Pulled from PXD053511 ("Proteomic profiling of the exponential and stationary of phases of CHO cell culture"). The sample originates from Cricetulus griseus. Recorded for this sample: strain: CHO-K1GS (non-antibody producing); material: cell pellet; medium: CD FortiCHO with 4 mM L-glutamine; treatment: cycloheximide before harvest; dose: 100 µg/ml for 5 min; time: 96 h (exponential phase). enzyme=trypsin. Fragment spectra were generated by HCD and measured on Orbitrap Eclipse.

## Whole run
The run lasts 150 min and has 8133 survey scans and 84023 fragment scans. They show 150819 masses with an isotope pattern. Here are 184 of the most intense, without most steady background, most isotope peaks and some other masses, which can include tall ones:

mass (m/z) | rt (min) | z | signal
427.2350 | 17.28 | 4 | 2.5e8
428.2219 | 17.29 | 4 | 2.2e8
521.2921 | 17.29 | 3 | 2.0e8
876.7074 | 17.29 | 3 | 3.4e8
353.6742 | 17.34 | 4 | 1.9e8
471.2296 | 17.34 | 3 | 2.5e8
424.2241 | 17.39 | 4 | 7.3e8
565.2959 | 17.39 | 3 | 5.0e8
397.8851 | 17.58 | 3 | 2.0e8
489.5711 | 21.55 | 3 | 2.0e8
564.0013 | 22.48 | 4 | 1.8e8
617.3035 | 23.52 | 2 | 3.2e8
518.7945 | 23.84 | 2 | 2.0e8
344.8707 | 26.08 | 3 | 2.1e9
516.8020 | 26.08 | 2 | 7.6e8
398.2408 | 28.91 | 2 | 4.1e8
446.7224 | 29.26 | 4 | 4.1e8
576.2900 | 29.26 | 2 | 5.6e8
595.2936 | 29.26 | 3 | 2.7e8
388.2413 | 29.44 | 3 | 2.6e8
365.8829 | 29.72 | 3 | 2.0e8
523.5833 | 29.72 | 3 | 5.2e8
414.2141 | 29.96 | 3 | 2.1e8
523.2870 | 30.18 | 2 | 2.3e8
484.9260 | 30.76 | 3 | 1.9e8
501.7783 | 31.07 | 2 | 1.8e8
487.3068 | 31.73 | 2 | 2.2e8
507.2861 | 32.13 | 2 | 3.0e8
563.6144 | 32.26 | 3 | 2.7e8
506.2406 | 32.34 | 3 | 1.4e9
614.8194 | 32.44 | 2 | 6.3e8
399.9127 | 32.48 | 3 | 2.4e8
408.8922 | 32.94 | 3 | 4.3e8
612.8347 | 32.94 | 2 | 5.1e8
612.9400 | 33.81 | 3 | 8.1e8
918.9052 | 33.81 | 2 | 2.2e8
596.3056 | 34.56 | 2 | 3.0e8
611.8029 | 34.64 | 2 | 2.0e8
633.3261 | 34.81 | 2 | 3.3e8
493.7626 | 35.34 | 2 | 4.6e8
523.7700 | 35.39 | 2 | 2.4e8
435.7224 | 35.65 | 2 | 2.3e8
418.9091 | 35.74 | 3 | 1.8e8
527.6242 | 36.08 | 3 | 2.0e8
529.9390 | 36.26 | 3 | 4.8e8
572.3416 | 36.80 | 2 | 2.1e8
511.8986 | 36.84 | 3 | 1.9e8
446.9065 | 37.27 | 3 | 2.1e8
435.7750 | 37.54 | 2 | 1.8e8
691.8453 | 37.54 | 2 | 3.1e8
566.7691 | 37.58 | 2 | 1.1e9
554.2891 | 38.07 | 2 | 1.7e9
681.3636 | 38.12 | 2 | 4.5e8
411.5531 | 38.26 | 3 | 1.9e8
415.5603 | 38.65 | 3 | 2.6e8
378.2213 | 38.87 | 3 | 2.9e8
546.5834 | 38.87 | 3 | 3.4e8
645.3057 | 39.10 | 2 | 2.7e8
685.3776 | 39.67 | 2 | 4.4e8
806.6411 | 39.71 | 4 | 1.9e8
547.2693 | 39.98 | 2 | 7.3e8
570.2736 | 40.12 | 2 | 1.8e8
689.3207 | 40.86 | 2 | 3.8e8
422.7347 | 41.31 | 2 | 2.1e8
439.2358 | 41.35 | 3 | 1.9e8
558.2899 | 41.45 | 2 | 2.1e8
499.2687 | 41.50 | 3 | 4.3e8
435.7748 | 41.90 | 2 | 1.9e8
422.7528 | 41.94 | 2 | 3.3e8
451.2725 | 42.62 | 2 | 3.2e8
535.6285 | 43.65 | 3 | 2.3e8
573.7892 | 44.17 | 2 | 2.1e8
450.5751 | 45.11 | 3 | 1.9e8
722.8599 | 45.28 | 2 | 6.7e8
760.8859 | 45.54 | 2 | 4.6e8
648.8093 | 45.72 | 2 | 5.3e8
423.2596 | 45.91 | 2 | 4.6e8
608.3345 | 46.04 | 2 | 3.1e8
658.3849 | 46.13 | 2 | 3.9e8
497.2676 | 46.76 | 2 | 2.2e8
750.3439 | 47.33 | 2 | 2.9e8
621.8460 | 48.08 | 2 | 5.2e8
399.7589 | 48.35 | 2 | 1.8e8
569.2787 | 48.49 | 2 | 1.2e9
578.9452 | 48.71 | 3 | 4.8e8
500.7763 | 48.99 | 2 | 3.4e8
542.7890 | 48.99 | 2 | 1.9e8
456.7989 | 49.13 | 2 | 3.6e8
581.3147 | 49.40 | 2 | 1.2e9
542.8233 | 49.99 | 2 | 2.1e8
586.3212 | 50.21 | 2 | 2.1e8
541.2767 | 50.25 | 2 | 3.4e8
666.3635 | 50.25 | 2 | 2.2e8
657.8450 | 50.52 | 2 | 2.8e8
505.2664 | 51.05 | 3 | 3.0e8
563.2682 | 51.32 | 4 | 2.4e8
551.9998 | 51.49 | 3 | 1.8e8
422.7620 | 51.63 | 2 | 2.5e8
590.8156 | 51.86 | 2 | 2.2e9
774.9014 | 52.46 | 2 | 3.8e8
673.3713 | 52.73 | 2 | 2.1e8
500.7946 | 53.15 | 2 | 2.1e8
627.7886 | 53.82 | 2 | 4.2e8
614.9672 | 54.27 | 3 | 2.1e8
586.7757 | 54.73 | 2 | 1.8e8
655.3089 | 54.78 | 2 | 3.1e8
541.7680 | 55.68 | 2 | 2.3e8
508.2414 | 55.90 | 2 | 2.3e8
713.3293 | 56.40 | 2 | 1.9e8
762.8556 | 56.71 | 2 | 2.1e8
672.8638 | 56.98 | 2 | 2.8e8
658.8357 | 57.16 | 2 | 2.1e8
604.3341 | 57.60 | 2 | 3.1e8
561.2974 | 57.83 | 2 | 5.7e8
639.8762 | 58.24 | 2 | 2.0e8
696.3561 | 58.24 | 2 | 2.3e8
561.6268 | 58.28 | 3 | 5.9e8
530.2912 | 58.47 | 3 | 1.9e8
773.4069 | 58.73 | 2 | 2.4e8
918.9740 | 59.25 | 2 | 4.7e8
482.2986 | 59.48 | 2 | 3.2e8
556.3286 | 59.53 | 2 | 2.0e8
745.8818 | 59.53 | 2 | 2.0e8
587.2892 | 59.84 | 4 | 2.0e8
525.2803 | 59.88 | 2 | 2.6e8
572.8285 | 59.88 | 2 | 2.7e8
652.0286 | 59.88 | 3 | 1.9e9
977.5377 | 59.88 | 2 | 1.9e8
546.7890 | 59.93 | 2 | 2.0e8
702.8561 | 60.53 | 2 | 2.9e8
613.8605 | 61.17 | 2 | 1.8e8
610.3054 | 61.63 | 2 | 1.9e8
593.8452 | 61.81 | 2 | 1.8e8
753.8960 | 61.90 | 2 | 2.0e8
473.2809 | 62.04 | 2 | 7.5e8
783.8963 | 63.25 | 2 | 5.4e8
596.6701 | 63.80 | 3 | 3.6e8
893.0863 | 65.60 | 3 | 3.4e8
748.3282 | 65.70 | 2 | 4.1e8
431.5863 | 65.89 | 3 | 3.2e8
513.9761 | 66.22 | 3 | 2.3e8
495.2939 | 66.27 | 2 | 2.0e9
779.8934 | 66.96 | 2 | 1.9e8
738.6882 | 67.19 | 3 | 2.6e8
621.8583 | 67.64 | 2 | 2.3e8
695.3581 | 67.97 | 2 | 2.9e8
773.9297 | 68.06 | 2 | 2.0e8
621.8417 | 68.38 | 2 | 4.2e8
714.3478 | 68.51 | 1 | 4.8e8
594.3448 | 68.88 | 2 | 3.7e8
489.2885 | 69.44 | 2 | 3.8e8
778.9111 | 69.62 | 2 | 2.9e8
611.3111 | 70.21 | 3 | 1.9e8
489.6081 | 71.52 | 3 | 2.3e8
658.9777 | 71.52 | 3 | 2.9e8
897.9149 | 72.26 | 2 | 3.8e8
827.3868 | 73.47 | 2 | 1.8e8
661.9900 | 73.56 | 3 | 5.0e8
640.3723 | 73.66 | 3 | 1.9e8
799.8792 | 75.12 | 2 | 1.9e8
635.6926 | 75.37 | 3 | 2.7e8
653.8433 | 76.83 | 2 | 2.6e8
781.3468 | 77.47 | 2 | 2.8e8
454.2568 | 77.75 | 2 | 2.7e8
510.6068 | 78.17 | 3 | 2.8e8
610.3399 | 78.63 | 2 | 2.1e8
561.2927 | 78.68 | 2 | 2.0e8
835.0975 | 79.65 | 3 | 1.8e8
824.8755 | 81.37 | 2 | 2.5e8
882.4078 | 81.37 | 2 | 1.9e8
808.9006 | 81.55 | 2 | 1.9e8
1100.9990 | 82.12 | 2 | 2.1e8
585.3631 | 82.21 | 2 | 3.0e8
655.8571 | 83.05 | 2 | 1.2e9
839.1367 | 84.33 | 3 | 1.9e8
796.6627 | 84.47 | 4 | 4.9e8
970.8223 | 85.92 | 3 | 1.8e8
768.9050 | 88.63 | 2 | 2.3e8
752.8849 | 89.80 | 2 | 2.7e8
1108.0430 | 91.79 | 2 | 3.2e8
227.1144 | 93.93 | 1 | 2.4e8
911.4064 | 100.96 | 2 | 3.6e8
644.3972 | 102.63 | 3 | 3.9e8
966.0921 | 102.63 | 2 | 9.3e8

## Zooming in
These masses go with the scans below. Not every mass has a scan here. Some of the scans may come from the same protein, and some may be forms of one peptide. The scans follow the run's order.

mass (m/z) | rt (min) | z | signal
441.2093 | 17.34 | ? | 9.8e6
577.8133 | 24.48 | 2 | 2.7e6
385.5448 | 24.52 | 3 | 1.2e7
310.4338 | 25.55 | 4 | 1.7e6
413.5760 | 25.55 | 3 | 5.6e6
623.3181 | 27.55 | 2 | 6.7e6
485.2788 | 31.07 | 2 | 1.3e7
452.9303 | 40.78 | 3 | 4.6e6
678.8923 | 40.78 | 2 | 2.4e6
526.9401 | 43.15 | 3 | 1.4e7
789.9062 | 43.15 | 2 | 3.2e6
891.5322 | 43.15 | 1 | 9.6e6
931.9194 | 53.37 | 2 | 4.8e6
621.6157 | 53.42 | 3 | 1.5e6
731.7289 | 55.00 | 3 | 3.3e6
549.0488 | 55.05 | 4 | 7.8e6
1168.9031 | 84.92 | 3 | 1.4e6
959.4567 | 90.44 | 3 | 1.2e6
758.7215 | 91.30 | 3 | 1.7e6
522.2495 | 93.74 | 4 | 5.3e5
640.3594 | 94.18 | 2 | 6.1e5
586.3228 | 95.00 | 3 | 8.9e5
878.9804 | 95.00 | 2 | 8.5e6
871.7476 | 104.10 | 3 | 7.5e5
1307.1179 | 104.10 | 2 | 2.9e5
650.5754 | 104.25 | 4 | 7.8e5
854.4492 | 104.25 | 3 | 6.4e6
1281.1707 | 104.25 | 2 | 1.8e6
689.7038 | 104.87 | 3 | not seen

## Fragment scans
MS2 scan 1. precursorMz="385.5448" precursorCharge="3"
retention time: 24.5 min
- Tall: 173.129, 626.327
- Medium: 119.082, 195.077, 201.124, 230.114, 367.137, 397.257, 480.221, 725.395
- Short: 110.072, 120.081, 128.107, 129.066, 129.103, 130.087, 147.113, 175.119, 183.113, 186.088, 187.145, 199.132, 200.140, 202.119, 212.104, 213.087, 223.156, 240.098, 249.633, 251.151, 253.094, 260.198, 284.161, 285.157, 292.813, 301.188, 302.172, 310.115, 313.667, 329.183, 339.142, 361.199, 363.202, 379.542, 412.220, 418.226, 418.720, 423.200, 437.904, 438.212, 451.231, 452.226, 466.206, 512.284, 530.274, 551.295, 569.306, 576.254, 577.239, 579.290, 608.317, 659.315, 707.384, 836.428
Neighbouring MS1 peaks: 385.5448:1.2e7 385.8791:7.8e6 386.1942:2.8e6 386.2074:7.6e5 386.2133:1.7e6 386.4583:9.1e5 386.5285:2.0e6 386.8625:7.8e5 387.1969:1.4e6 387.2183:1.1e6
Proposed peptide: SLTQVGGDHIK
Confidence: 0.99
Identified fragments: imm H 110.072, y1-H2O 129.103, y1-NH3 130.087, y1 147.113, a2 173.129, b2-H2O 183.113, y3++ 199.132, b2 201.124, internal TQ-CO 202.119, internal TQ-H2O 212.104, internal HI-CO 223.156, internal TQ 230.114, internal HI 251.151, internal DH 253.094, y2 260.198, b3-H2O 284.161, y5++ 285.157, b3 302.172, internal GDH 310.115, y6++ 313.667, internal TQV 329.183, y7++ 363.202, internal GGDH 367.137, prec-H2O+++ 379.542, y3 397.257, b4-H2O 412.220, y8-H2O++ 418.226, y8-NH3++ 418.720, internal GDHI 423.200, y4 512.284, y5-H2O 551.295, y5 569.306, y6-H2O 608.317, y6 626.327, y7-H2O 707.384, y7 725.395, y8-NH3 836.428

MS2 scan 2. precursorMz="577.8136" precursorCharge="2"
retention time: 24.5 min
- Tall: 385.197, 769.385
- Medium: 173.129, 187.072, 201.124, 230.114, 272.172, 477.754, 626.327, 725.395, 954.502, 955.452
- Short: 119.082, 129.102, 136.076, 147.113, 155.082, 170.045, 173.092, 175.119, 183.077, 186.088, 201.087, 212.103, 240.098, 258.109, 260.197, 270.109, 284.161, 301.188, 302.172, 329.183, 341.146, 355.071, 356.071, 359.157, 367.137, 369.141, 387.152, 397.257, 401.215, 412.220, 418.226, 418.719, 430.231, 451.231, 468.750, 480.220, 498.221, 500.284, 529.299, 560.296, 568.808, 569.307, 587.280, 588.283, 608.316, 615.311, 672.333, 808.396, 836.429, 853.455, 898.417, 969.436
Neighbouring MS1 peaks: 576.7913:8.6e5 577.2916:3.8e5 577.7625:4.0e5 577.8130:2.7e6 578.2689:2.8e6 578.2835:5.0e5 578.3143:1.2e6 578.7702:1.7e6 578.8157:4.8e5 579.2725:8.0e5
Same neutral mass as scan 1, in a different charge state and at about the same time. The peaks in common include scan 1's b2, b3, y1, y2, y3, y5, y6 and y7.
Proposed peptide: SLTQVGGDHIK
Confidence: 0.99
Identified fragments: y1-H2O 129.102, y1 147.113, a2 173.129, b2 201.124, y2 260.197, b3-H2O 284.161, b3 302.172, internal TQV 329.183, internal GGDH 367.137, y3 397.257, b4-H2O 412.220, y8-H2O++ 418.226, y8-NH3++ 418.719, b4 430.231, y9-H2O++ 468.750, y9++ 477.754, b5 529.299, prec-H2O++ 568.808, y5 569.307, y6-H2O 608.316, y6 626.327, y7 725.395, y8-NH3 836.429, y8 853.455, y9 954.502
Probable second peptide in the scan: EAGEPGDVEPR/2 at m/z 578.27, with y1 175.119, b2 201.087, b3 258.109, y2 272.172, b4 387.152, y3 401.215, y4 500.284, y5 615.311, y6 672.333, y7 769.385, y9 955.452

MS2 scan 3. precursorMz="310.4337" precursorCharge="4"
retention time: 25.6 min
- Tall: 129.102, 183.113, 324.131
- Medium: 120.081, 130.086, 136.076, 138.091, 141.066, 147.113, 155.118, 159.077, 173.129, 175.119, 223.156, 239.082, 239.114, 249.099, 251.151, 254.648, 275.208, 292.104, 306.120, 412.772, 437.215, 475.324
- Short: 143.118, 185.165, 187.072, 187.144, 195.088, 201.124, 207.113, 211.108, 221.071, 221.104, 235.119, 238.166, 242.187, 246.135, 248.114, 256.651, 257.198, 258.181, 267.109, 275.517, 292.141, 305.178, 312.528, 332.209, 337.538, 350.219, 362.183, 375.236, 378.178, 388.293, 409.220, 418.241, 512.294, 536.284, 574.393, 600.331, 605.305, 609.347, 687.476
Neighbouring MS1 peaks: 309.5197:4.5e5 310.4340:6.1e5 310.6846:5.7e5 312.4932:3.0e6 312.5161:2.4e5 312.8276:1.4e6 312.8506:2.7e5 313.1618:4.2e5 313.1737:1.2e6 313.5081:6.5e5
Proposed peptide: EVGEHLVSIKK
Confidence: 0.99
Identified fragments: y1-H2O 129.102, y1-NH3 130.086, y1 147.113, a2 201.124, b2-H2O 211.108, y4++ 238.166, y2-H2O 257.198, y2-NH3 258.181, y2 275.208, y7+++ 275.517, internal GEH-H2O 306.120, internal GEH 324.131, y9+++ 337.538, internal HLV 350.219, y3 388.293, y7++ 412.772, internal GEHL 437.215, y4 475.324, y5 574.393, y6 687.476

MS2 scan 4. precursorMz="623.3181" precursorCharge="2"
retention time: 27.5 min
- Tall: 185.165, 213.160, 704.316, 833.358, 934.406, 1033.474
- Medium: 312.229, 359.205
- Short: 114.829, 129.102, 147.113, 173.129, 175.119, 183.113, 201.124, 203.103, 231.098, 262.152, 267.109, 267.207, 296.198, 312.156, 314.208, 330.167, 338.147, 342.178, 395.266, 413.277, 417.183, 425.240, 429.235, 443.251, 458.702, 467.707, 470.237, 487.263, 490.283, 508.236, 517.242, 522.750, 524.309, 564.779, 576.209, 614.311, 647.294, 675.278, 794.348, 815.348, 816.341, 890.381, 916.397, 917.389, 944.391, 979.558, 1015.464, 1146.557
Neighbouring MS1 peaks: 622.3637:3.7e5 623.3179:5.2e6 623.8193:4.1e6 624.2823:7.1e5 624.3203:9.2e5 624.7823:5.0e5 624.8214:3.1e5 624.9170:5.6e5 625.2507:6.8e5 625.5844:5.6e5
Proposed peptide: VIVTEGC[Carbamidomethyl]QPSR
Confidence: 0.99
Identified fragments: internal VT-CO 173.129, y1 175.119, internal VT-H2O 183.113, a2 185.165, internal VT 201.124, internal TE-CO 203.103, b2 213.160, internal TE 231.098, y2 262.152, internal IVT-H2O 296.198, internal VTE-H2O 312.156, b3 312.229, internal IVT 314.208, internal VTE 330.167, y3-NH3 342.178, y3 359.205, b4-H2O 395.266, b4 413.277, y7++ 417.183, internal IVTE 443.251, y8-H2O++ 458.702, y8++ 467.707, y4-NH3 470.237, y4 487.263, y9-H2O++ 508.236, y9++ 517.242, b5-H2O 524.309, y10-H2O++ 564.779, prec-H2O++ 614.311, y5 647.294, y6 704.316, y7-H2O 815.348, y7 833.358, y8-H2O 916.397, y8 934.406, y9-H2O 1015.464, y9 1033.474, y10 1146.557

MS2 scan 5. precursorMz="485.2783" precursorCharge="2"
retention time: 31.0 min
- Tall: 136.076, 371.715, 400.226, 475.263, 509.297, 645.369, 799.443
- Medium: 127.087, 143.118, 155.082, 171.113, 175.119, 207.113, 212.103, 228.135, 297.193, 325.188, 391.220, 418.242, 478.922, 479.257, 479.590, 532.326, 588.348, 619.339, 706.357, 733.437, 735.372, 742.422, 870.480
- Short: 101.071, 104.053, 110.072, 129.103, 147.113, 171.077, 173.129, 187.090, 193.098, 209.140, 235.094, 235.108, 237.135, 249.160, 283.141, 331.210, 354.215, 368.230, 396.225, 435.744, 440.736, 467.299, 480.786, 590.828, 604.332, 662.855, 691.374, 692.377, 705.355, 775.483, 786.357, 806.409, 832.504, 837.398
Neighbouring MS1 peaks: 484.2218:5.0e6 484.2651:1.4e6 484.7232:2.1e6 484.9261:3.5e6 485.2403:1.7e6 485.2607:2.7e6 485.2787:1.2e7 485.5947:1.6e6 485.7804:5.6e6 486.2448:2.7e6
Proposed peptide: VAGPGLGSGVR
Confidence: 0.99
Identified fragments: internal GP-CO 127.087, a2 143.118, internal GP 155.082, b2 171.113, y1 175.119, internal GPG 212.103, b3 228.135, internal AGPG 283.141, a4 297.193, b4 325.188, y3 331.210, y8++ 371.715, y9-H2O++ 391.220, y9++ 400.226, y4 418.242, y10++ 435.744, y5 475.263, y6 588.348, y7 645.369, y8 742.422, y9 799.443, y10 870.480

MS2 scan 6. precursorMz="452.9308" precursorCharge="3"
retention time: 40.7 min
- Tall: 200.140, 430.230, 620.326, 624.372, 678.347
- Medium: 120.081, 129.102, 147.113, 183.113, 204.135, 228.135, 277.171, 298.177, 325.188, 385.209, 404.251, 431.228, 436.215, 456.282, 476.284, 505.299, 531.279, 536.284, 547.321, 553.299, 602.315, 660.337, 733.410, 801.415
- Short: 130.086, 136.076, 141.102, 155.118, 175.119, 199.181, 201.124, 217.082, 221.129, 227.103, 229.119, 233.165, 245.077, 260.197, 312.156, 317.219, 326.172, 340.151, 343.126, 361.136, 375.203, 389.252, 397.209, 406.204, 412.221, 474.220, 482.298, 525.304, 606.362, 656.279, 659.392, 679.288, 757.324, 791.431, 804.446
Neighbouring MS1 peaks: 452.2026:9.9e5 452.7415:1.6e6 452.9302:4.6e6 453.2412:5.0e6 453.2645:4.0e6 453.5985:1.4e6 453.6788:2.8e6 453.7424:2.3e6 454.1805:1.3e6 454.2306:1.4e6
Proposed peptide: VKVEPAIDTSGIK
Confidence: 0.99
Identified fragments: y1-H2O 129.102, y1-NH3 130.086, y1 147.113, b3-H2O++ 155.118, y2 260.197, b5++ 277.171, y3 317.219, internal VEP 326.172, internal DTSG 361.136, internal VEPA 397.209, y4 404.251, b4 456.282, y5 505.299, y6-H2O 602.315, b6-H2O 606.362, y6 620.326, b6 624.372, y7 733.410, y8 804.446
Probable second peptide in the scan: NLFTPEGK/2 at m/z 453.24, with y2 204.135, b2 228.135, b3 375.203, y4 430.230, y5 531.279, y6 678.347, y7 791.431

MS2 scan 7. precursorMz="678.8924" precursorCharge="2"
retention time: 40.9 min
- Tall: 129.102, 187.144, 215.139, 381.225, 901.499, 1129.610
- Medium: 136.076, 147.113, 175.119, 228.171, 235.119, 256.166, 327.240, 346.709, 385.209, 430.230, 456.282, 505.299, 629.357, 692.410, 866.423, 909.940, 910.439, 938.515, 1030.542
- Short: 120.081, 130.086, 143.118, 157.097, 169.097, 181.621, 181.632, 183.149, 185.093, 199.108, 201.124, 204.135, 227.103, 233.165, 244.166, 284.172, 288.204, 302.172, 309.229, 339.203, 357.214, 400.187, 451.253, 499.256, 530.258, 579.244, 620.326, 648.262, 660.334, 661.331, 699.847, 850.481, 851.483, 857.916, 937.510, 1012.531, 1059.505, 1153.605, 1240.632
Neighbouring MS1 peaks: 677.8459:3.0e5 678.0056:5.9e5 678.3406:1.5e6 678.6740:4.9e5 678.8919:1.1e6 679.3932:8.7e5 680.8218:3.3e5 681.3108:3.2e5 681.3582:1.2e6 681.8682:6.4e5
The same neutral mass as scan 6, at another charge and at about the same time. Recurring here: scan 6's b4, y1, y5 and y6.
Proposed peptide: VKVEPAIDTSGIK
Confidence: 0.99
Identified fragments: y1-H2O 129.102, y1-NH3 130.086, y1 147.113, b2 228.171, b3-H2O 309.229, b3 327.240, internal KVE-H2O 339.203, internal KVE 357.214, y9++ 451.253, b4 456.282, y5 505.299, y6 620.326, y12++ 629.357, y9 901.499, y10-H2O 1012.531, y10 1030.542, y11 1129.610

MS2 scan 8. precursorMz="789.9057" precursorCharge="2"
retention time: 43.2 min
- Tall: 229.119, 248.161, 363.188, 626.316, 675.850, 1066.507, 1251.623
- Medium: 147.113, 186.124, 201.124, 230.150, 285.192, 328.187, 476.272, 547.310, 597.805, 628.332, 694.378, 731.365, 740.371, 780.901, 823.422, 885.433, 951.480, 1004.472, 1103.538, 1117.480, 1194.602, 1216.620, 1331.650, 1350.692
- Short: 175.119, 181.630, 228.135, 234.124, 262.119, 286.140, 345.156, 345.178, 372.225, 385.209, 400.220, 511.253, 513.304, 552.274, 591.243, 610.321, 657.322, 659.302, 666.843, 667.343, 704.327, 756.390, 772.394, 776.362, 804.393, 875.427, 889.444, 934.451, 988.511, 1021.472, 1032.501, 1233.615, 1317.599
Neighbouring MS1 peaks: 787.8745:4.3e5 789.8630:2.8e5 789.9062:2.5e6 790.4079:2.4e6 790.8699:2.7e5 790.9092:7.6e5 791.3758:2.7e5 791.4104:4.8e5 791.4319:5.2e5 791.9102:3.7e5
Proposed peptide: VEVGKDQEFAIDTK
Confidence: 0.99
Identified fragments: y1 147.113, internal GK 186.124, a2 201.124, b2 229.119, y2-H2O 230.150, y2 248.161, internal VGK 285.192, internal EVG 286.140, b3 328.187, y3-H2O 345.178, y3 363.188, b4 385.209, internal VGKD 400.220, y4 476.272, b5 513.304, y5 547.310, b10++ 552.274, y10++ 597.805, b6-H2O 610.321, y11++ 626.316, b6 628.332, b12-H2O++ 657.322, y12-H2O++ 666.843, y12-NH3++ 667.343, y12++ 675.850, y6 694.378, y13-H2O++ 731.365, y13++ 740.371, b7 756.390, prec-H2O++ 780.901, y7 823.422, b8 885.433, y8-NH3 934.451, y8 951.480, b9 1032.501, y9 1066.507, b10 1103.538, y10 1194.602, b11 1216.620, y11-H2O 1233.615, y11 1251.623, b12 1331.650, y12 1350.692

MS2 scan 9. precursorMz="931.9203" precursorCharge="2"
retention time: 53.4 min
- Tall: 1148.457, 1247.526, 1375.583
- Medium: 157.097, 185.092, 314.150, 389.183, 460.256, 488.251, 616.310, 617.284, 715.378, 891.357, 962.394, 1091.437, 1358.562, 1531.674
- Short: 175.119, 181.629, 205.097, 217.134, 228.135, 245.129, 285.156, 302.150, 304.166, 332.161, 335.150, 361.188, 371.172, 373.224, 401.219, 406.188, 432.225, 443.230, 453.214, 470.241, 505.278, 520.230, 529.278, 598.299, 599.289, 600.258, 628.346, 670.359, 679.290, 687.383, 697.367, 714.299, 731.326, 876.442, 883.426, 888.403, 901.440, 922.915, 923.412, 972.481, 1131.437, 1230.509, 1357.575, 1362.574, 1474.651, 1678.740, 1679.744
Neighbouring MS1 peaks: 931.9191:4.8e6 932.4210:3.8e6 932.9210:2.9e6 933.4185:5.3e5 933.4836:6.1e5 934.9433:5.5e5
Proposed peptide: SPFGVQVGEAC[Carbamidomethyl]NPNAC[Carbamidomethyl]R
Confidence: 0.99
Identified fragments: a2 157.097, y1 175.119, b2 185.092, internal FG 205.097, internal PF-CO 217.134, internal VQ 228.135, internal PF 245.129, internal GVQ 285.156, internal PFG 302.150, a3 304.166, b3-H2O 314.150, b3 332.161, y2 335.150, a4 361.188, b4-H2O 371.172, b4 389.183, internal PFGV 401.219, y3 406.188, internal FGVQ 432.225, a5 460.256, b5-H2O 470.241, b5 488.251, y4 520.230, internal PFGVQ 529.278, b6-H2O 598.299, b6-NH3 599.289, y5-NH3 600.258, b6 616.310, y5 617.284, internal PFGVQV 628.346, y12-H2O++ 679.290, a7 687.383, b7-H2O 697.367, y6-NH3 714.299, b7 715.378, y6 731.326, b9-H2O 883.426, y16++ 888.403, y7 891.357, b9 901.440, prec-H2O++ 922.915, prec-NH3++ 923.412, y8 962.394, b10 972.481, y9 1091.437, y10-NH3 1131.437, y10 1148.457, y11-NH3 1230.509, y11 1247.526, y12-H2O 1357.575, y12-NH3 1358.562, y12 1375.583, y13 1474.651, y14 1531.674, y15 1678.740, y15 isotope 1679.744

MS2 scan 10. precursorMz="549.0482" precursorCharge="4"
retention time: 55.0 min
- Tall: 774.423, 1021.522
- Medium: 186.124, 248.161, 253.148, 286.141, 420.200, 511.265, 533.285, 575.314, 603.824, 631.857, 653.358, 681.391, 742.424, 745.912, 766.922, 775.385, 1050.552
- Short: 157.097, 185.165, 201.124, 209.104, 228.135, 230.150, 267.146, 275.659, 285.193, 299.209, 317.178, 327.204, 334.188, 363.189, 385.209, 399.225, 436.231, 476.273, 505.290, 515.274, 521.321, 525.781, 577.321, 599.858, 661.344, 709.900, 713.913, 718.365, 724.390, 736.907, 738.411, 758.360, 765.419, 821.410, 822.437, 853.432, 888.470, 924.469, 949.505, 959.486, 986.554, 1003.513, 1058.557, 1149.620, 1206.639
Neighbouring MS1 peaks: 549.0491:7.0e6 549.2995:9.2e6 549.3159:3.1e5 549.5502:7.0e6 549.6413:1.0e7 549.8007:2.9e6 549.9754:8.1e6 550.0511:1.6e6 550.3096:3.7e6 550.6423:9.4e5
Proposed peptide: AHGPGLQGGLVGKPAEFTIDTK
Confidence: 0.99
Identified fragments: internal VG 157.097, internal GK 186.124, b2 209.104, internal GGL 228.135, y2-H2O 230.150, y2 248.161, b6++ 267.146, internal VGK 285.193, internal GGLV 327.204, y3 363.189, b5 420.200, b10-NH3++ 436.231, y4 476.273, a6 505.290, y9++ 511.265, b6-H2O 515.274, b6 533.285, y10++ 575.314, y5 577.321, y11++ 603.824, y12++ 653.358, b7 661.344, y13++ 709.900, b8 718.365, y6 724.390, y14++ 738.411, b9-NH3 758.360, y15++ 766.922, b9 775.385, y16-NH3++ 822.437, y7 853.432, b10 888.470, y8 924.469, y9-H2O 1003.513, y9 1021.522, y10 1149.620, y11 1206.639

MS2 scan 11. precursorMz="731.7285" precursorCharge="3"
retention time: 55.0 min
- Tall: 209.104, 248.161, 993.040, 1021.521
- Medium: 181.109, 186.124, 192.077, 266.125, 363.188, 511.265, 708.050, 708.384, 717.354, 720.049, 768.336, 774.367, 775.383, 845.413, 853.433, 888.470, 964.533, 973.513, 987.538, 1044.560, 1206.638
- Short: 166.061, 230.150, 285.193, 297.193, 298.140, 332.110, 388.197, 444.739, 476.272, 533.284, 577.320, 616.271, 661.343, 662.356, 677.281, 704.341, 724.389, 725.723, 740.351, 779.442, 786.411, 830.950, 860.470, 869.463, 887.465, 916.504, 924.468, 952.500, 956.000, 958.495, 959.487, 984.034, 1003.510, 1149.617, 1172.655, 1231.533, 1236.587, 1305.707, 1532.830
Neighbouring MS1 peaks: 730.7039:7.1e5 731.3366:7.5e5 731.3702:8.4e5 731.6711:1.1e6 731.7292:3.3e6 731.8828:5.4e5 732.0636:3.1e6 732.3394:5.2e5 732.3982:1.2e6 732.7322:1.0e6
The same neutral mass as scan 10, in a different charge state and at about the same time. The peaks in common include scan 10's y5, y6, y7, y8, y9, y9++, y10 and y11.
Proposed peptide: AHGPGLQGGLVGKPAEFTIDTK
Confidence: 0.99
Identified fragments: a2 181.109, internal GK 186.124, b2 209.104, y2-H2O 230.150, y2 248.161, b3 266.125, internal VGK 285.193, internal KPA 297.193, internal PAE 298.140, y3 363.188, b9++ 388.197, b10++ 444.739, y4 476.272, y9++ 511.265, b6 533.284, y5 577.320, b7 661.343, y21+++ 708.050, y21+++ isotope 708.384, y6 724.389, prec-H2O+++ 725.723, b9 775.383, y16++ 830.950, y7 853.433, a10 860.470, b10 888.470, y8 924.468, y19++ 964.533, b20++ 973.513, y20-H2O++ 984.034, b11 987.538, y20++ 993.040, y9-H2O 1003.510, y9 1021.521, b12 1044.560, y10 1149.617, b13 1172.655, y11 1206.638, y12 1305.707, y15 1532.830
Probable second peptide in the scan: ILDYIQPSTQER/2 at m/z 731.88, with y6 717.354, y7 845.413, y8 958.495, y10 1236.587

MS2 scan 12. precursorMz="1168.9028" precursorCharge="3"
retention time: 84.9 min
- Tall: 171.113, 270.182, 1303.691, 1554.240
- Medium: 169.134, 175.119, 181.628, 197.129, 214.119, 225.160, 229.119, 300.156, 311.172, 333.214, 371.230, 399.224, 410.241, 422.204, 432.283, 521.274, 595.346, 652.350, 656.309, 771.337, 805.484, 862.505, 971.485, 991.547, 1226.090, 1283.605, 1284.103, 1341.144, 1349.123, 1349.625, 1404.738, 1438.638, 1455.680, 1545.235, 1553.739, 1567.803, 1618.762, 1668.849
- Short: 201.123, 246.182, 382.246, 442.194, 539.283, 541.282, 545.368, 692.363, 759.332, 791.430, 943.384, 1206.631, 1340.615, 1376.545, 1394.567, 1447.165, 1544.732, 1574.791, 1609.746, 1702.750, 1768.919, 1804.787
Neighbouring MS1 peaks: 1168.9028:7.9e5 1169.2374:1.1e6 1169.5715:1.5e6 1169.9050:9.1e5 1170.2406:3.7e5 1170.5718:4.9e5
Proposed peptide: GLVEPVNVMDN[Deamidated]GDGTHTVTYTPSQEGPYIVSVK
Confidence: 0.50
Not ruled out: none of these [0.50]
Identified fragments: internal PV-CO 169.134, b2 171.113, internal PV 197.129, internal TV 201.123, internal VN 214.119, internal VE 229.119, y2 246.182, b3 270.182, internal PVN 311.172, y3 333.214, a4 371.230, b4 399.224, internal PVNV 410.241, y4 432.283, internal PSQE 442.194, internal PVNVM 541.282, y5 545.368, b6 595.346, y12++ 652.350, internal PVNVMD 656.309, b7-NH3 692.363, b8-NH3 791.430, y7 805.484, y8 862.505, y9 991.547, y11 1206.631, y23++ 1226.090, y24++ 1283.605, y24++ isotope 1284.103, y12 1303.691, y25-NH3++ 1340.615, y25++ 1349.123, y25++ isotope 1349.625, y13 1404.738, y27-NH3++ 1447.165, y27++ 1455.680, y29-H2O++ 1544.732, y29-NH3++ 1545.235, y29++ 1553.739, y29++ isotope 1554.240, y14 1567.803, y30-NH3++ 1609.746, y15 1668.849

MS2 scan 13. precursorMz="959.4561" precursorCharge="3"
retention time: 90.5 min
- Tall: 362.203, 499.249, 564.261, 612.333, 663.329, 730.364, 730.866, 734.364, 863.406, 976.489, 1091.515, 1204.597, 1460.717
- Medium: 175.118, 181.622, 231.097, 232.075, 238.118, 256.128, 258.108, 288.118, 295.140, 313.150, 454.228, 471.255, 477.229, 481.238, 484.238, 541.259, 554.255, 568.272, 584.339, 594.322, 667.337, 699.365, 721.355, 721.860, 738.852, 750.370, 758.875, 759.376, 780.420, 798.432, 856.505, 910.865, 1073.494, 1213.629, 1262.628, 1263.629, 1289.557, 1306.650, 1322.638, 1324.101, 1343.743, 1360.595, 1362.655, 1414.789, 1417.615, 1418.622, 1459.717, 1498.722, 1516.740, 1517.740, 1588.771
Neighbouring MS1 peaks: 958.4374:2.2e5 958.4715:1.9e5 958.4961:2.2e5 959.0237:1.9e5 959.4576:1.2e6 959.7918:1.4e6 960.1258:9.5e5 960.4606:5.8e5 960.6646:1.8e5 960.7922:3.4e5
Proposed peptide: AGEAGLLSVDC[Carbamidomethyl]SEAGPGTLDLEAVSDSGAK
Confidence: 0.99
Identified fragments: internal PGT-H2O 238.118, internal PGT 256.128, b3 258.108, internal SEA 288.118, internal GPGT 313.150, y4 362.203, a6 471.255, y5 477.229, b6-H2O 481.238, internal PGTLD 484.238, b6 499.249, y6 564.261, a7 584.339, b7-H2O 594.322, b7 612.333, y7 663.329, b8 699.365, y15-H2O++ 721.355, y15-H2O++ isotope 721.860, y15++ 730.364, y15++ isotope 730.866, y8 734.364, y16++ 758.875, y16++ isotope 759.376, b9-H2O 780.420, b9 798.432, y9 863.406, y10 976.489, b11 1073.494, y11 1091.515, y12 1204.597, b13 1289.557, b14 1360.595, b15 1417.615, b15 isotope 1418.622, y15 1459.717, y15 isotope 1460.717, y16-H2O 1498.722, y16 1516.740, y16 isotope 1517.740

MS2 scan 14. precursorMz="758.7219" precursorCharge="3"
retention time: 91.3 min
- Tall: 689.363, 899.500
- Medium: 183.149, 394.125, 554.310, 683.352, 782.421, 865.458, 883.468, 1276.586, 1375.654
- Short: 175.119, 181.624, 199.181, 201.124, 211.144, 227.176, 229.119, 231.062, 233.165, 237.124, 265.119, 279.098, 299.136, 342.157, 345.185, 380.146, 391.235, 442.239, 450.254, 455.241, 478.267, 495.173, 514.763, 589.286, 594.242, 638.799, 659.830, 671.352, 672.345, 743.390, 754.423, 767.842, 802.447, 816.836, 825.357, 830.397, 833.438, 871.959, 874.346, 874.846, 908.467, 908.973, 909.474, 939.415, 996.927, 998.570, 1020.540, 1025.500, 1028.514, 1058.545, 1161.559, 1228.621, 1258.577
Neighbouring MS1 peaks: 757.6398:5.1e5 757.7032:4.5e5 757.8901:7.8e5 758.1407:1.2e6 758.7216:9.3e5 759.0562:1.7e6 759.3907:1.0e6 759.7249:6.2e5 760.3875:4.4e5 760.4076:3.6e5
Proposed peptide: GFHLVEVTYDDVPIPNSPFK
Confidence: 0.99
Identified fragments: internal PI-CO 183.149, internal VT 201.124, internal PI 211.144, internal VE 229.119, internal DD 231.062, internal TY-CO 237.124, internal TY 265.119, internal YD 279.098, internal PNS 299.136, b3 342.157, y6++ 345.185, internal TYD 380.146, y3 391.235, internal YDD 394.125, b8++ 442.239, y8++ 450.254, b4 455.241, y4 478.267, internal TYDD 495.173, b9-H2O++ 514.763, b5 554.310, b11++ 638.799, y6-H2O 671.352, b6 683.352, y6 689.363, a7 754.423, b7 782.421, y7 802.447, b8-H2O 865.458, b8 883.468, y8 899.500, y9 998.570, b9-H2O 1028.514, b10 1161.559, y11 1228.621, b11-H2O 1258.577, b11 1276.586, b12 1375.654

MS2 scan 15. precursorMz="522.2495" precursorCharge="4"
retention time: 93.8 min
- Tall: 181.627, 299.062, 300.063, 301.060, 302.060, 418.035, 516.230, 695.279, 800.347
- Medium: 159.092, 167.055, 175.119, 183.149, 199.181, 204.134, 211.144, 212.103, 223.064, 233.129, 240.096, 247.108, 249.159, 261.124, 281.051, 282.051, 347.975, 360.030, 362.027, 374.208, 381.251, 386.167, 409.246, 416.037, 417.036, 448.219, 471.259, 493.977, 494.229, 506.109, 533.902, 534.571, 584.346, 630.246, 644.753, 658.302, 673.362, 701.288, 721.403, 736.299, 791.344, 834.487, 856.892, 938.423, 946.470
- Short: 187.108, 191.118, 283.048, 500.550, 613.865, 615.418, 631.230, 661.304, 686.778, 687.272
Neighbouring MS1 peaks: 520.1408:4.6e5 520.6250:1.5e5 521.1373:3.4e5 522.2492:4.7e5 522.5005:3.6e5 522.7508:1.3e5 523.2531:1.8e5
Proposed peptide: IPYLPITNFNQNWQDGK, carrying a calcium ion in place of two protons (+37.947 Da) at an undetermined site
Confidence: 0.40
Not ruled out: none of these [0.60]
Identified fragments: imm W 159.092, a2 183.149, y2-NH3 187.108, y2 204.134, b2 211.144, b3 374.208, internal PYLP 471.259, y16++++ 493.977, y16++++ isotope 494.229, b5 584.346, y10++ 644.753, y11++ 695.279, y13-H2O++ 791.344, y13++ 800.347, y14++ 856.892, y15++ 938.423

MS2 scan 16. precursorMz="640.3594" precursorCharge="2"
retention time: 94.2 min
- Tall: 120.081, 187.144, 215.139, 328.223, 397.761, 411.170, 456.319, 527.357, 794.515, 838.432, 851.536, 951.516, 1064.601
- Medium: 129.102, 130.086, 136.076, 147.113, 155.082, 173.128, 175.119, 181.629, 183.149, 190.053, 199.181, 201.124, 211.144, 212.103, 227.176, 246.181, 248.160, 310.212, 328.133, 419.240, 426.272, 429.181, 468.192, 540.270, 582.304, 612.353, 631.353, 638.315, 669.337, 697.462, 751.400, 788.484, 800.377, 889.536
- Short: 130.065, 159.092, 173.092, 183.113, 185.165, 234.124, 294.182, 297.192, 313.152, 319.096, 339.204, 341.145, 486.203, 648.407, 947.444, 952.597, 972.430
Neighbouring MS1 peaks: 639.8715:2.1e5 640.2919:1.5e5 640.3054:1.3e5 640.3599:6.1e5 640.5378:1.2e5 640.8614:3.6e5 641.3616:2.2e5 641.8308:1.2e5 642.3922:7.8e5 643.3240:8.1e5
Proposed peptide: C[Pyro-carbamidomethyl]LATGPGIAPIVK
Confidence: 0.70
Not ruled out: none of these [0.30]
Identified fragments: y1-H2O 129.102, y1-NH3 130.086, y1 147.113, internal GPG 212.103, y2 246.181, internal PIV 310.212, internal TGPG 313.152, b3 328.133, internal PGIA 339.204, y8++ 397.761, b4-H2O 411.170, y9++ 426.272, b4 429.181, y4 456.319, b5-H2O 468.192, b5 486.203, y5 527.357, prec-H2O++ 631.353, y7 697.462, y8 794.515, y9 851.536

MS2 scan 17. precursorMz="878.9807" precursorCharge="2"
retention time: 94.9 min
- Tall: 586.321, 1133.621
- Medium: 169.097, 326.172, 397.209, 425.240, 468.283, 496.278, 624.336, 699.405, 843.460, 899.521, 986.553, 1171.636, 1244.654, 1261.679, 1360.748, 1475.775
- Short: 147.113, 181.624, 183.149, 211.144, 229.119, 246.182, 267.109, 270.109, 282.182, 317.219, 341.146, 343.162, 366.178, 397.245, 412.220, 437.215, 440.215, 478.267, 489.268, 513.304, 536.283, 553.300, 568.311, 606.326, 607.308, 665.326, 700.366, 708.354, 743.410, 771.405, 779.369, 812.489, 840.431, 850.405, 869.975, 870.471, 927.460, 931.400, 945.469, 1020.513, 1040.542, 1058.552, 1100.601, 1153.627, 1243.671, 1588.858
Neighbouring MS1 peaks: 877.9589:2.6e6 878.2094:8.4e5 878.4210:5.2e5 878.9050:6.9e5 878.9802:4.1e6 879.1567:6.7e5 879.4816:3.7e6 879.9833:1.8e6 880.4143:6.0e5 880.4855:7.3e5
Proposed peptide: APLDVQFSSLLPGDAVK
Confidence: 0.99
Identified fragments: y1 147.113, b2 169.097, internal PL-CO 183.149, internal PL 211.144, internal LD 229.119, y2 246.182, internal PGD 270.109, b3 282.182, y3 317.219, internal PLD 326.172, internal PGDA 341.146, internal DVQ 343.162, b4 397.209, internal PLDV 425.240, internal PGDAV 440.215, a5 468.283, b5-H2O 478.267, y5 489.268, b5 496.278, internal PLDVQ 553.300, y6-H2O 568.311, y6 586.321, b6-H2O 606.326, b6-NH3 607.308, b6 624.336, y7 699.405, internal PLDVQF 700.366, a7 743.410, b7 771.405, y8 812.489, b8-H2O 840.431, y16++ 843.460, prec-H2O++ 869.975, prec-NH3++ 870.471, y9 899.521, b9-H2O 927.460, b9 945.469, y10 986.553, b10-H2O 1040.542, b10 1058.552, y11 1133.621, b11-H2O 1153.627, b11 1171.636, y12-H2O 1243.671, y12-NH3 1244.654, y12 1261.679, y13 1360.748, y14 1475.775, y15 1588.858

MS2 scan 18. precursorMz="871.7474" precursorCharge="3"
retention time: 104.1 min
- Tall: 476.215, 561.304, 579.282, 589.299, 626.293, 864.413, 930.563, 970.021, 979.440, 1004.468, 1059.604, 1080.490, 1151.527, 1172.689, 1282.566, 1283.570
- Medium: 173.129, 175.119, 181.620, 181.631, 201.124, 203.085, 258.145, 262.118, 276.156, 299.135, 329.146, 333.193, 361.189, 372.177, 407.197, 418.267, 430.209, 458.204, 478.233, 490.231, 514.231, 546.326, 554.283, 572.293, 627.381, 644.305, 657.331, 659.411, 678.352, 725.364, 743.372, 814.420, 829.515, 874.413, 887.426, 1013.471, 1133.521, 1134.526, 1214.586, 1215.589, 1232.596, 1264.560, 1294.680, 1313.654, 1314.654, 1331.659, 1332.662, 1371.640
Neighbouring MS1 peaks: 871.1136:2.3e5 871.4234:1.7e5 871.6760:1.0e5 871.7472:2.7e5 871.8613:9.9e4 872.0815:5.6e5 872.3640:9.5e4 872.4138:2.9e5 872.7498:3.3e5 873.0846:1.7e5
Proposed peptide: FGGVDIPNSPFTVMATDGEVTAMEK
Confidence: 0.99
Identified fragments: internal MA 203.085, y2-H2O 258.145, b3 262.118, y2 276.156, internal PNS 299.135, internal GGVD 329.146, a4 333.193, b4 361.189, y3 407.197, b5-H2O 458.204, b5 476.215, y4 478.233, a6 561.304, y5 579.282, b6 589.299, internal PNSPFT 644.305, y6 678.352, y8 864.413, b9 887.426, y9 979.440, y10 1080.490, y11-H2O 1133.521, y11-H2O isotope 1134.526, y11 1151.527, b12-H2O 1214.586, b12-H2O isotope 1215.589, b12 1232.596, y12-H2O 1264.560, y12 1282.566, y12 isotope 1283.570, b13-H2O 1313.654, b13-H2O isotope 1314.654, b13 1331.659
Probable second peptide in the scan: TVEELLETGLIQVATK/2 at m/z 872.49, with b2 201.124, y4 418.267, y5 546.326, b5 572.293, y6 659.411, b7 814.420, y8 829.515, y9 930.563, y10 1059.604, y11 1172.689

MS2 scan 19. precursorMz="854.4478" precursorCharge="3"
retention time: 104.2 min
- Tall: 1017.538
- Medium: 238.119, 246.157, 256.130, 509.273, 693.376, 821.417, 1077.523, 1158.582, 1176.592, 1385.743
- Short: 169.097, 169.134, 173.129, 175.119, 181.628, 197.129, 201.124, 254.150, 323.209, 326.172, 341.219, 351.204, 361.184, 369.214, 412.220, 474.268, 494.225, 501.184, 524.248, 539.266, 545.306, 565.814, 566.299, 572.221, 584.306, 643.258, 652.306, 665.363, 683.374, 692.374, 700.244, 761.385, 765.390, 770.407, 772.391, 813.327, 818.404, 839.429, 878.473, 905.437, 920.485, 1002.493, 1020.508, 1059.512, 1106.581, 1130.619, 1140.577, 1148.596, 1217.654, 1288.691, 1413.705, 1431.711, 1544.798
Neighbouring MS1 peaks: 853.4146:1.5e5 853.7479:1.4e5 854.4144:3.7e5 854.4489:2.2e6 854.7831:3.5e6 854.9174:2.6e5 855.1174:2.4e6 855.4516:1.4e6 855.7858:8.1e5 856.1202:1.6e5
Proposed peptide: VTASGPGLSSYGVPASLPVEFAIDAR
Confidence: 0.99
Identified fragments: internal PA 169.097, internal VP-CO 169.134, a2 173.129, y1 175.119, internal VP 197.129, b2 201.124, internal PAS-H2O 238.119, y2 246.157, b3-H2O 254.150, internal PAS 256.130, internal PVE 326.172, y3 361.184, internal PASL 369.214, y4 474.268, y9++ 509.273, y5 545.306, y10++ 565.814, b8-H2O 665.363, b8 683.374, y6 692.374, y13++ 693.376, b9 770.407, y7 821.417, b10-H2O 839.429, y8 920.485, b11-H2O 1002.493, y9 1017.538, b11 1020.508, b12-H2O 1059.512, b12 1077.523, y10 1130.619, a13 1148.596, b13-H2O 1158.582, b13 1176.592, y11 1217.654, y12 1288.691, y13 1385.743, b16-H2O 1413.705, b16 1431.711, b17 1544.798

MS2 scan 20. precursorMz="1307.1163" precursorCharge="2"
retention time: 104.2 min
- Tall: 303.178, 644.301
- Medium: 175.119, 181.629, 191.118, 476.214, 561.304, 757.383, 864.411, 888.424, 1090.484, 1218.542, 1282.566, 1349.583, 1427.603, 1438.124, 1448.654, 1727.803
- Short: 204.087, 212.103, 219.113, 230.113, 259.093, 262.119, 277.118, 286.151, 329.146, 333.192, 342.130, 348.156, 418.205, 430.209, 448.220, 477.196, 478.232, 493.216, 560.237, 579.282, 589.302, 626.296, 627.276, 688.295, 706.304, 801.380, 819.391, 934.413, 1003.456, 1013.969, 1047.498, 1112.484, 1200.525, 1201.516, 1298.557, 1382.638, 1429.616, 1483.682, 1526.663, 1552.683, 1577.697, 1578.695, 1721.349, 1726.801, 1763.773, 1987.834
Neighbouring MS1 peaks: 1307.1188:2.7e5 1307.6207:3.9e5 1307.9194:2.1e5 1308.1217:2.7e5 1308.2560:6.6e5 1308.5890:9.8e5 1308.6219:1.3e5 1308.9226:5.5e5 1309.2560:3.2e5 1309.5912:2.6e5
The same neutral mass as scan 18, in a different charge state and at about the same time. The peaks in common include scan 18's b3, b5, b6, y4, y5, y8 and y12.
Proposed peptide: FGGVDIPNSPFTVMATDGEVTAMEK
Confidence: 0.90
Identified fragments: b3 262.119, a5 448.220, b5 476.214, y4 478.232, a6 561.304, y5 579.282, b6 589.302, y8 864.411, y12 1282.566, y16 1726.801
Probable second peptide in the scan: AFEETQIDIPGGGSHGGSSMSLWEVMQSDMIPEDQR/3 at m/z 1307.92, with y1 175.119, b2 219.113, y2 303.178, b3 348.156, y3 418.205, b4 477.196, y5 644.301, b6 706.304, y6 757.383, b7 819.391, y7 888.424, b8 934.413, y8 1003.456, b9 1047.498, y9 1090.484, y10 1218.542, y11 1349.583, y12 1448.654, y13 1577.697, y14 1763.773

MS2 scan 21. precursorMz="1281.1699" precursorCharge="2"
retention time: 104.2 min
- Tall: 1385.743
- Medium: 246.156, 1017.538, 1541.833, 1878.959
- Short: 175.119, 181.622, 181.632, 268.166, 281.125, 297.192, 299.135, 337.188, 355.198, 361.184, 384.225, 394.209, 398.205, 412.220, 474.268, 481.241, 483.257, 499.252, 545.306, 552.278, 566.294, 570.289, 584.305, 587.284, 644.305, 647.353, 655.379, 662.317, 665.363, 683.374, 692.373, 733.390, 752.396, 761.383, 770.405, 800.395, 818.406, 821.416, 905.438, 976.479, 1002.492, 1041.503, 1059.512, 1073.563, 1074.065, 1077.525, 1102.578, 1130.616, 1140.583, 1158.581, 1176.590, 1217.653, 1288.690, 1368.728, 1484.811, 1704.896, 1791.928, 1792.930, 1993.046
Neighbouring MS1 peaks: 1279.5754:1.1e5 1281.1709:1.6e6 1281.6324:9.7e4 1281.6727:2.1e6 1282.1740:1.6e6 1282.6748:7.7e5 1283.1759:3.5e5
Same neutral mass as scan 19, at another charge and at about the same time. Recurring here: that scan's y5, y6, y7, y9, y10, y11, y12 and y13.
Proposed peptide: VTASGPGLSSYGVPASLPVEFAIDAR
Confidence: 0.99
Identified fragments: y1 175.119, y2 246.156, internal PGL 268.166, internal SGPG 299.135, internal PGLS 355.198, y3 361.184, b5-H2O 398.205, y4 474.268, y5 545.306, b7-H2O 552.278, b7 570.289, a8 655.379, b8-H2O 665.363, b8 683.374, y6 692.373, b9-H2O 752.396, b9 770.405, y7 821.416, b11-H2O 1002.492, y9 1017.538, b12-H2O 1059.512, y21++ 1073.563, y21++ isotope 1074.065, b12 1077.525, y10 1130.616, b13-H2O 1158.581, b13 1176.590, y11 1217.653, y12 1288.690, y13-NH3 1368.728, y13 1385.743, y14 1484.811, y15 1541.833, y16 1704.896, y17 1791.928, y17 isotope 1792.930, y18 1878.959

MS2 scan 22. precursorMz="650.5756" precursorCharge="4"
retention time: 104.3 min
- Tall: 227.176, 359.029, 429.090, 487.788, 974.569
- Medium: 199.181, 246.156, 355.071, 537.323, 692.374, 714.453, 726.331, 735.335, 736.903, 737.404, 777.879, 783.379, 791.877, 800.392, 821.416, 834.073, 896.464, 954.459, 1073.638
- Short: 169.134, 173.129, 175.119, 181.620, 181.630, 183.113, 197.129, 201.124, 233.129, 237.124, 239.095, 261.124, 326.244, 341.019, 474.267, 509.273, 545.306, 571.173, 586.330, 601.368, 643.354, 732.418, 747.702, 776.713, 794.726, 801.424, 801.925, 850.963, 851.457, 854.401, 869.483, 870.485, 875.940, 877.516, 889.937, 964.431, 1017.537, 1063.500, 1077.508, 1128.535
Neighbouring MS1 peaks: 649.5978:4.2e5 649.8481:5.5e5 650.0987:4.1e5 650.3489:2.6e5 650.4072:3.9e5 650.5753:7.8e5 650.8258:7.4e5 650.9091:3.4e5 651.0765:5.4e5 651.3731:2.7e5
Proposed peptide: no peptide assigned

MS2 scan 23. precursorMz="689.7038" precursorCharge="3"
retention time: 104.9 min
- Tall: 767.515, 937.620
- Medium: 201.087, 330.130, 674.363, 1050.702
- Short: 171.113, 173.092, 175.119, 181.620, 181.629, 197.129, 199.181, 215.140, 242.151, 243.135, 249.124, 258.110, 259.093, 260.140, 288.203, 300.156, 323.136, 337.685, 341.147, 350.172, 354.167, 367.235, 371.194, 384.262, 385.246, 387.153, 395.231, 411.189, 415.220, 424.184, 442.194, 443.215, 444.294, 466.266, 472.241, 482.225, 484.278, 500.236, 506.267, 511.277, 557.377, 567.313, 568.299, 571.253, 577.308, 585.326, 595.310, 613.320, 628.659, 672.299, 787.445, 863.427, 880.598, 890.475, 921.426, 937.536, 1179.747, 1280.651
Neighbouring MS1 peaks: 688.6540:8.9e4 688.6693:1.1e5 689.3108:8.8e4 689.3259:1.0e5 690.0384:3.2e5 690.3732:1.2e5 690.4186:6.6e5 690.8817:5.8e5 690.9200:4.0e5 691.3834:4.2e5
Proposed peptide: YTIQVLFASQEIPASPFR
Confidence: 0.90
Identified fragments: y1 175.119, y6++ 337.685, b4 506.267, y5 577.308, y6 674.363, y7 787.445, b11 1280.651
Probable second peptide in the scan: AEELGLPILGVLR/2 at m/z 690.42, with b2 201.087, y2 288.203, b3 330.130, b4 443.215, y4 444.294, b5 500.236, y5 557.377, b6 613.320, y7 767.515, y8 880.598, y9 937.620, y10 1050.702, y11 1179.747

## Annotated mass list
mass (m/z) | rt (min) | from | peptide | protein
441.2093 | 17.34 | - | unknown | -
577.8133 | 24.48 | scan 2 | SLTQVGGDHIK | Flnb
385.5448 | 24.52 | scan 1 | SLTQVGGDHIK | Flnb
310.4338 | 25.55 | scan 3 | EVGEHLVSIKK | Flnb
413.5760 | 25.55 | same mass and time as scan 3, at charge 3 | EVGEHLVSIKK | Flnb
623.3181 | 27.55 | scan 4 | VIVTEGC[Carbamidomethyl]QPSR | Flnb
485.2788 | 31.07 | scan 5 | VAGPGLGSGVR | Flnb
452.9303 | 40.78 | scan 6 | VKVEPAIDTSGIK | Flnb
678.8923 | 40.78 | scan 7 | VKVEPAIDTSGIK | Flnb
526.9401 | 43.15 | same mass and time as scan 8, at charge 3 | VEVGKDQEFAIDTK | Flnb
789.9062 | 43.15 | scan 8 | VEVGKDQEFAIDTK | Flnb
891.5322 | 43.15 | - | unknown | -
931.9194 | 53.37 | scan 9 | SPFGVQVGEAC[Carbamidomethyl]NPNAC[Carbamidomethyl]R | Flnb
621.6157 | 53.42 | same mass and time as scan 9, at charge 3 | SPFGVQVGEAC[Carbamidomethyl]NPNAC[Carbamidomethyl]R | Flnb
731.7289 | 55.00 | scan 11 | AHGPGLQGGLVGKPAEFTIDTK | Flnb
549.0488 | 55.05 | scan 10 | AHGPGLQGGLVGKPAEFTIDTK | Flnb
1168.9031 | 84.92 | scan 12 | GLVEPVNVMDN[Deamidated]GDGTHTVTYTPSQEGPYIVSVK (uncertain) | Flnb, if the peptide is right
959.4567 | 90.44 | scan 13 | AGEAGLLSVDC[Carbamidomethyl]SEAGPGTLDLEAVSDSGAK | Flnb
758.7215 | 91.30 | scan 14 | GFHLVEVTYDDVPIPNSPFK | Flnb
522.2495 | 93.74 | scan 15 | IPYLPITNFNQNWQDGK and a calcium ion in place of two protons (+37.947 Da), position not fixed by the fragments (only a guess) | Flnb, if the peptide is right
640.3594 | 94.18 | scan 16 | C[Pyro-carbamidomethyl]LATGPGIAPIVK (uncertain) | Flnb, if the peptide is right
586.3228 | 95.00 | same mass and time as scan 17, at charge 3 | APLDVQFSSLLPGDAVK | Flnb
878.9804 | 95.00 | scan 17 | APLDVQFSSLLPGDAVK | Flnb
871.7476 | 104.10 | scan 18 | FGGVDIPNSPFTVMATDGEVTAMEK | Flnb
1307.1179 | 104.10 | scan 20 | FGGVDIPNSPFTVMATDGEVTAMEK | Flnb
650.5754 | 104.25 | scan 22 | unknown | -
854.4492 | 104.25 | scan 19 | VTASGPGLSSYGVPASLPVEFAIDAR | Flnb
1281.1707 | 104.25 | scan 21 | VTASGPGLSSYGVPASLPVEFAIDAR | Flnb
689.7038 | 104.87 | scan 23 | YTIQVLFASQEIPASPFR | Flnb

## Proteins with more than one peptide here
- Scans 1, 2, 3, 4, 5, 6, 7, 8, 9, 10, 11, 13, 14, 17, 18, 19, 20, 21 and 23: 14 peptides of Filamin, beta (Flnb, G3HFM4). These scans cover residues 440-456, 819-836, 878-894, 956-969, 1045-1066, 1148-1177, 1220-1232, 1257-1267, 1300-1330, 1426-1436, 1520-1545, 1690-1714 and 1970-1980 of its 2602 residues. Scans 12, 15 and 16 may belong here too.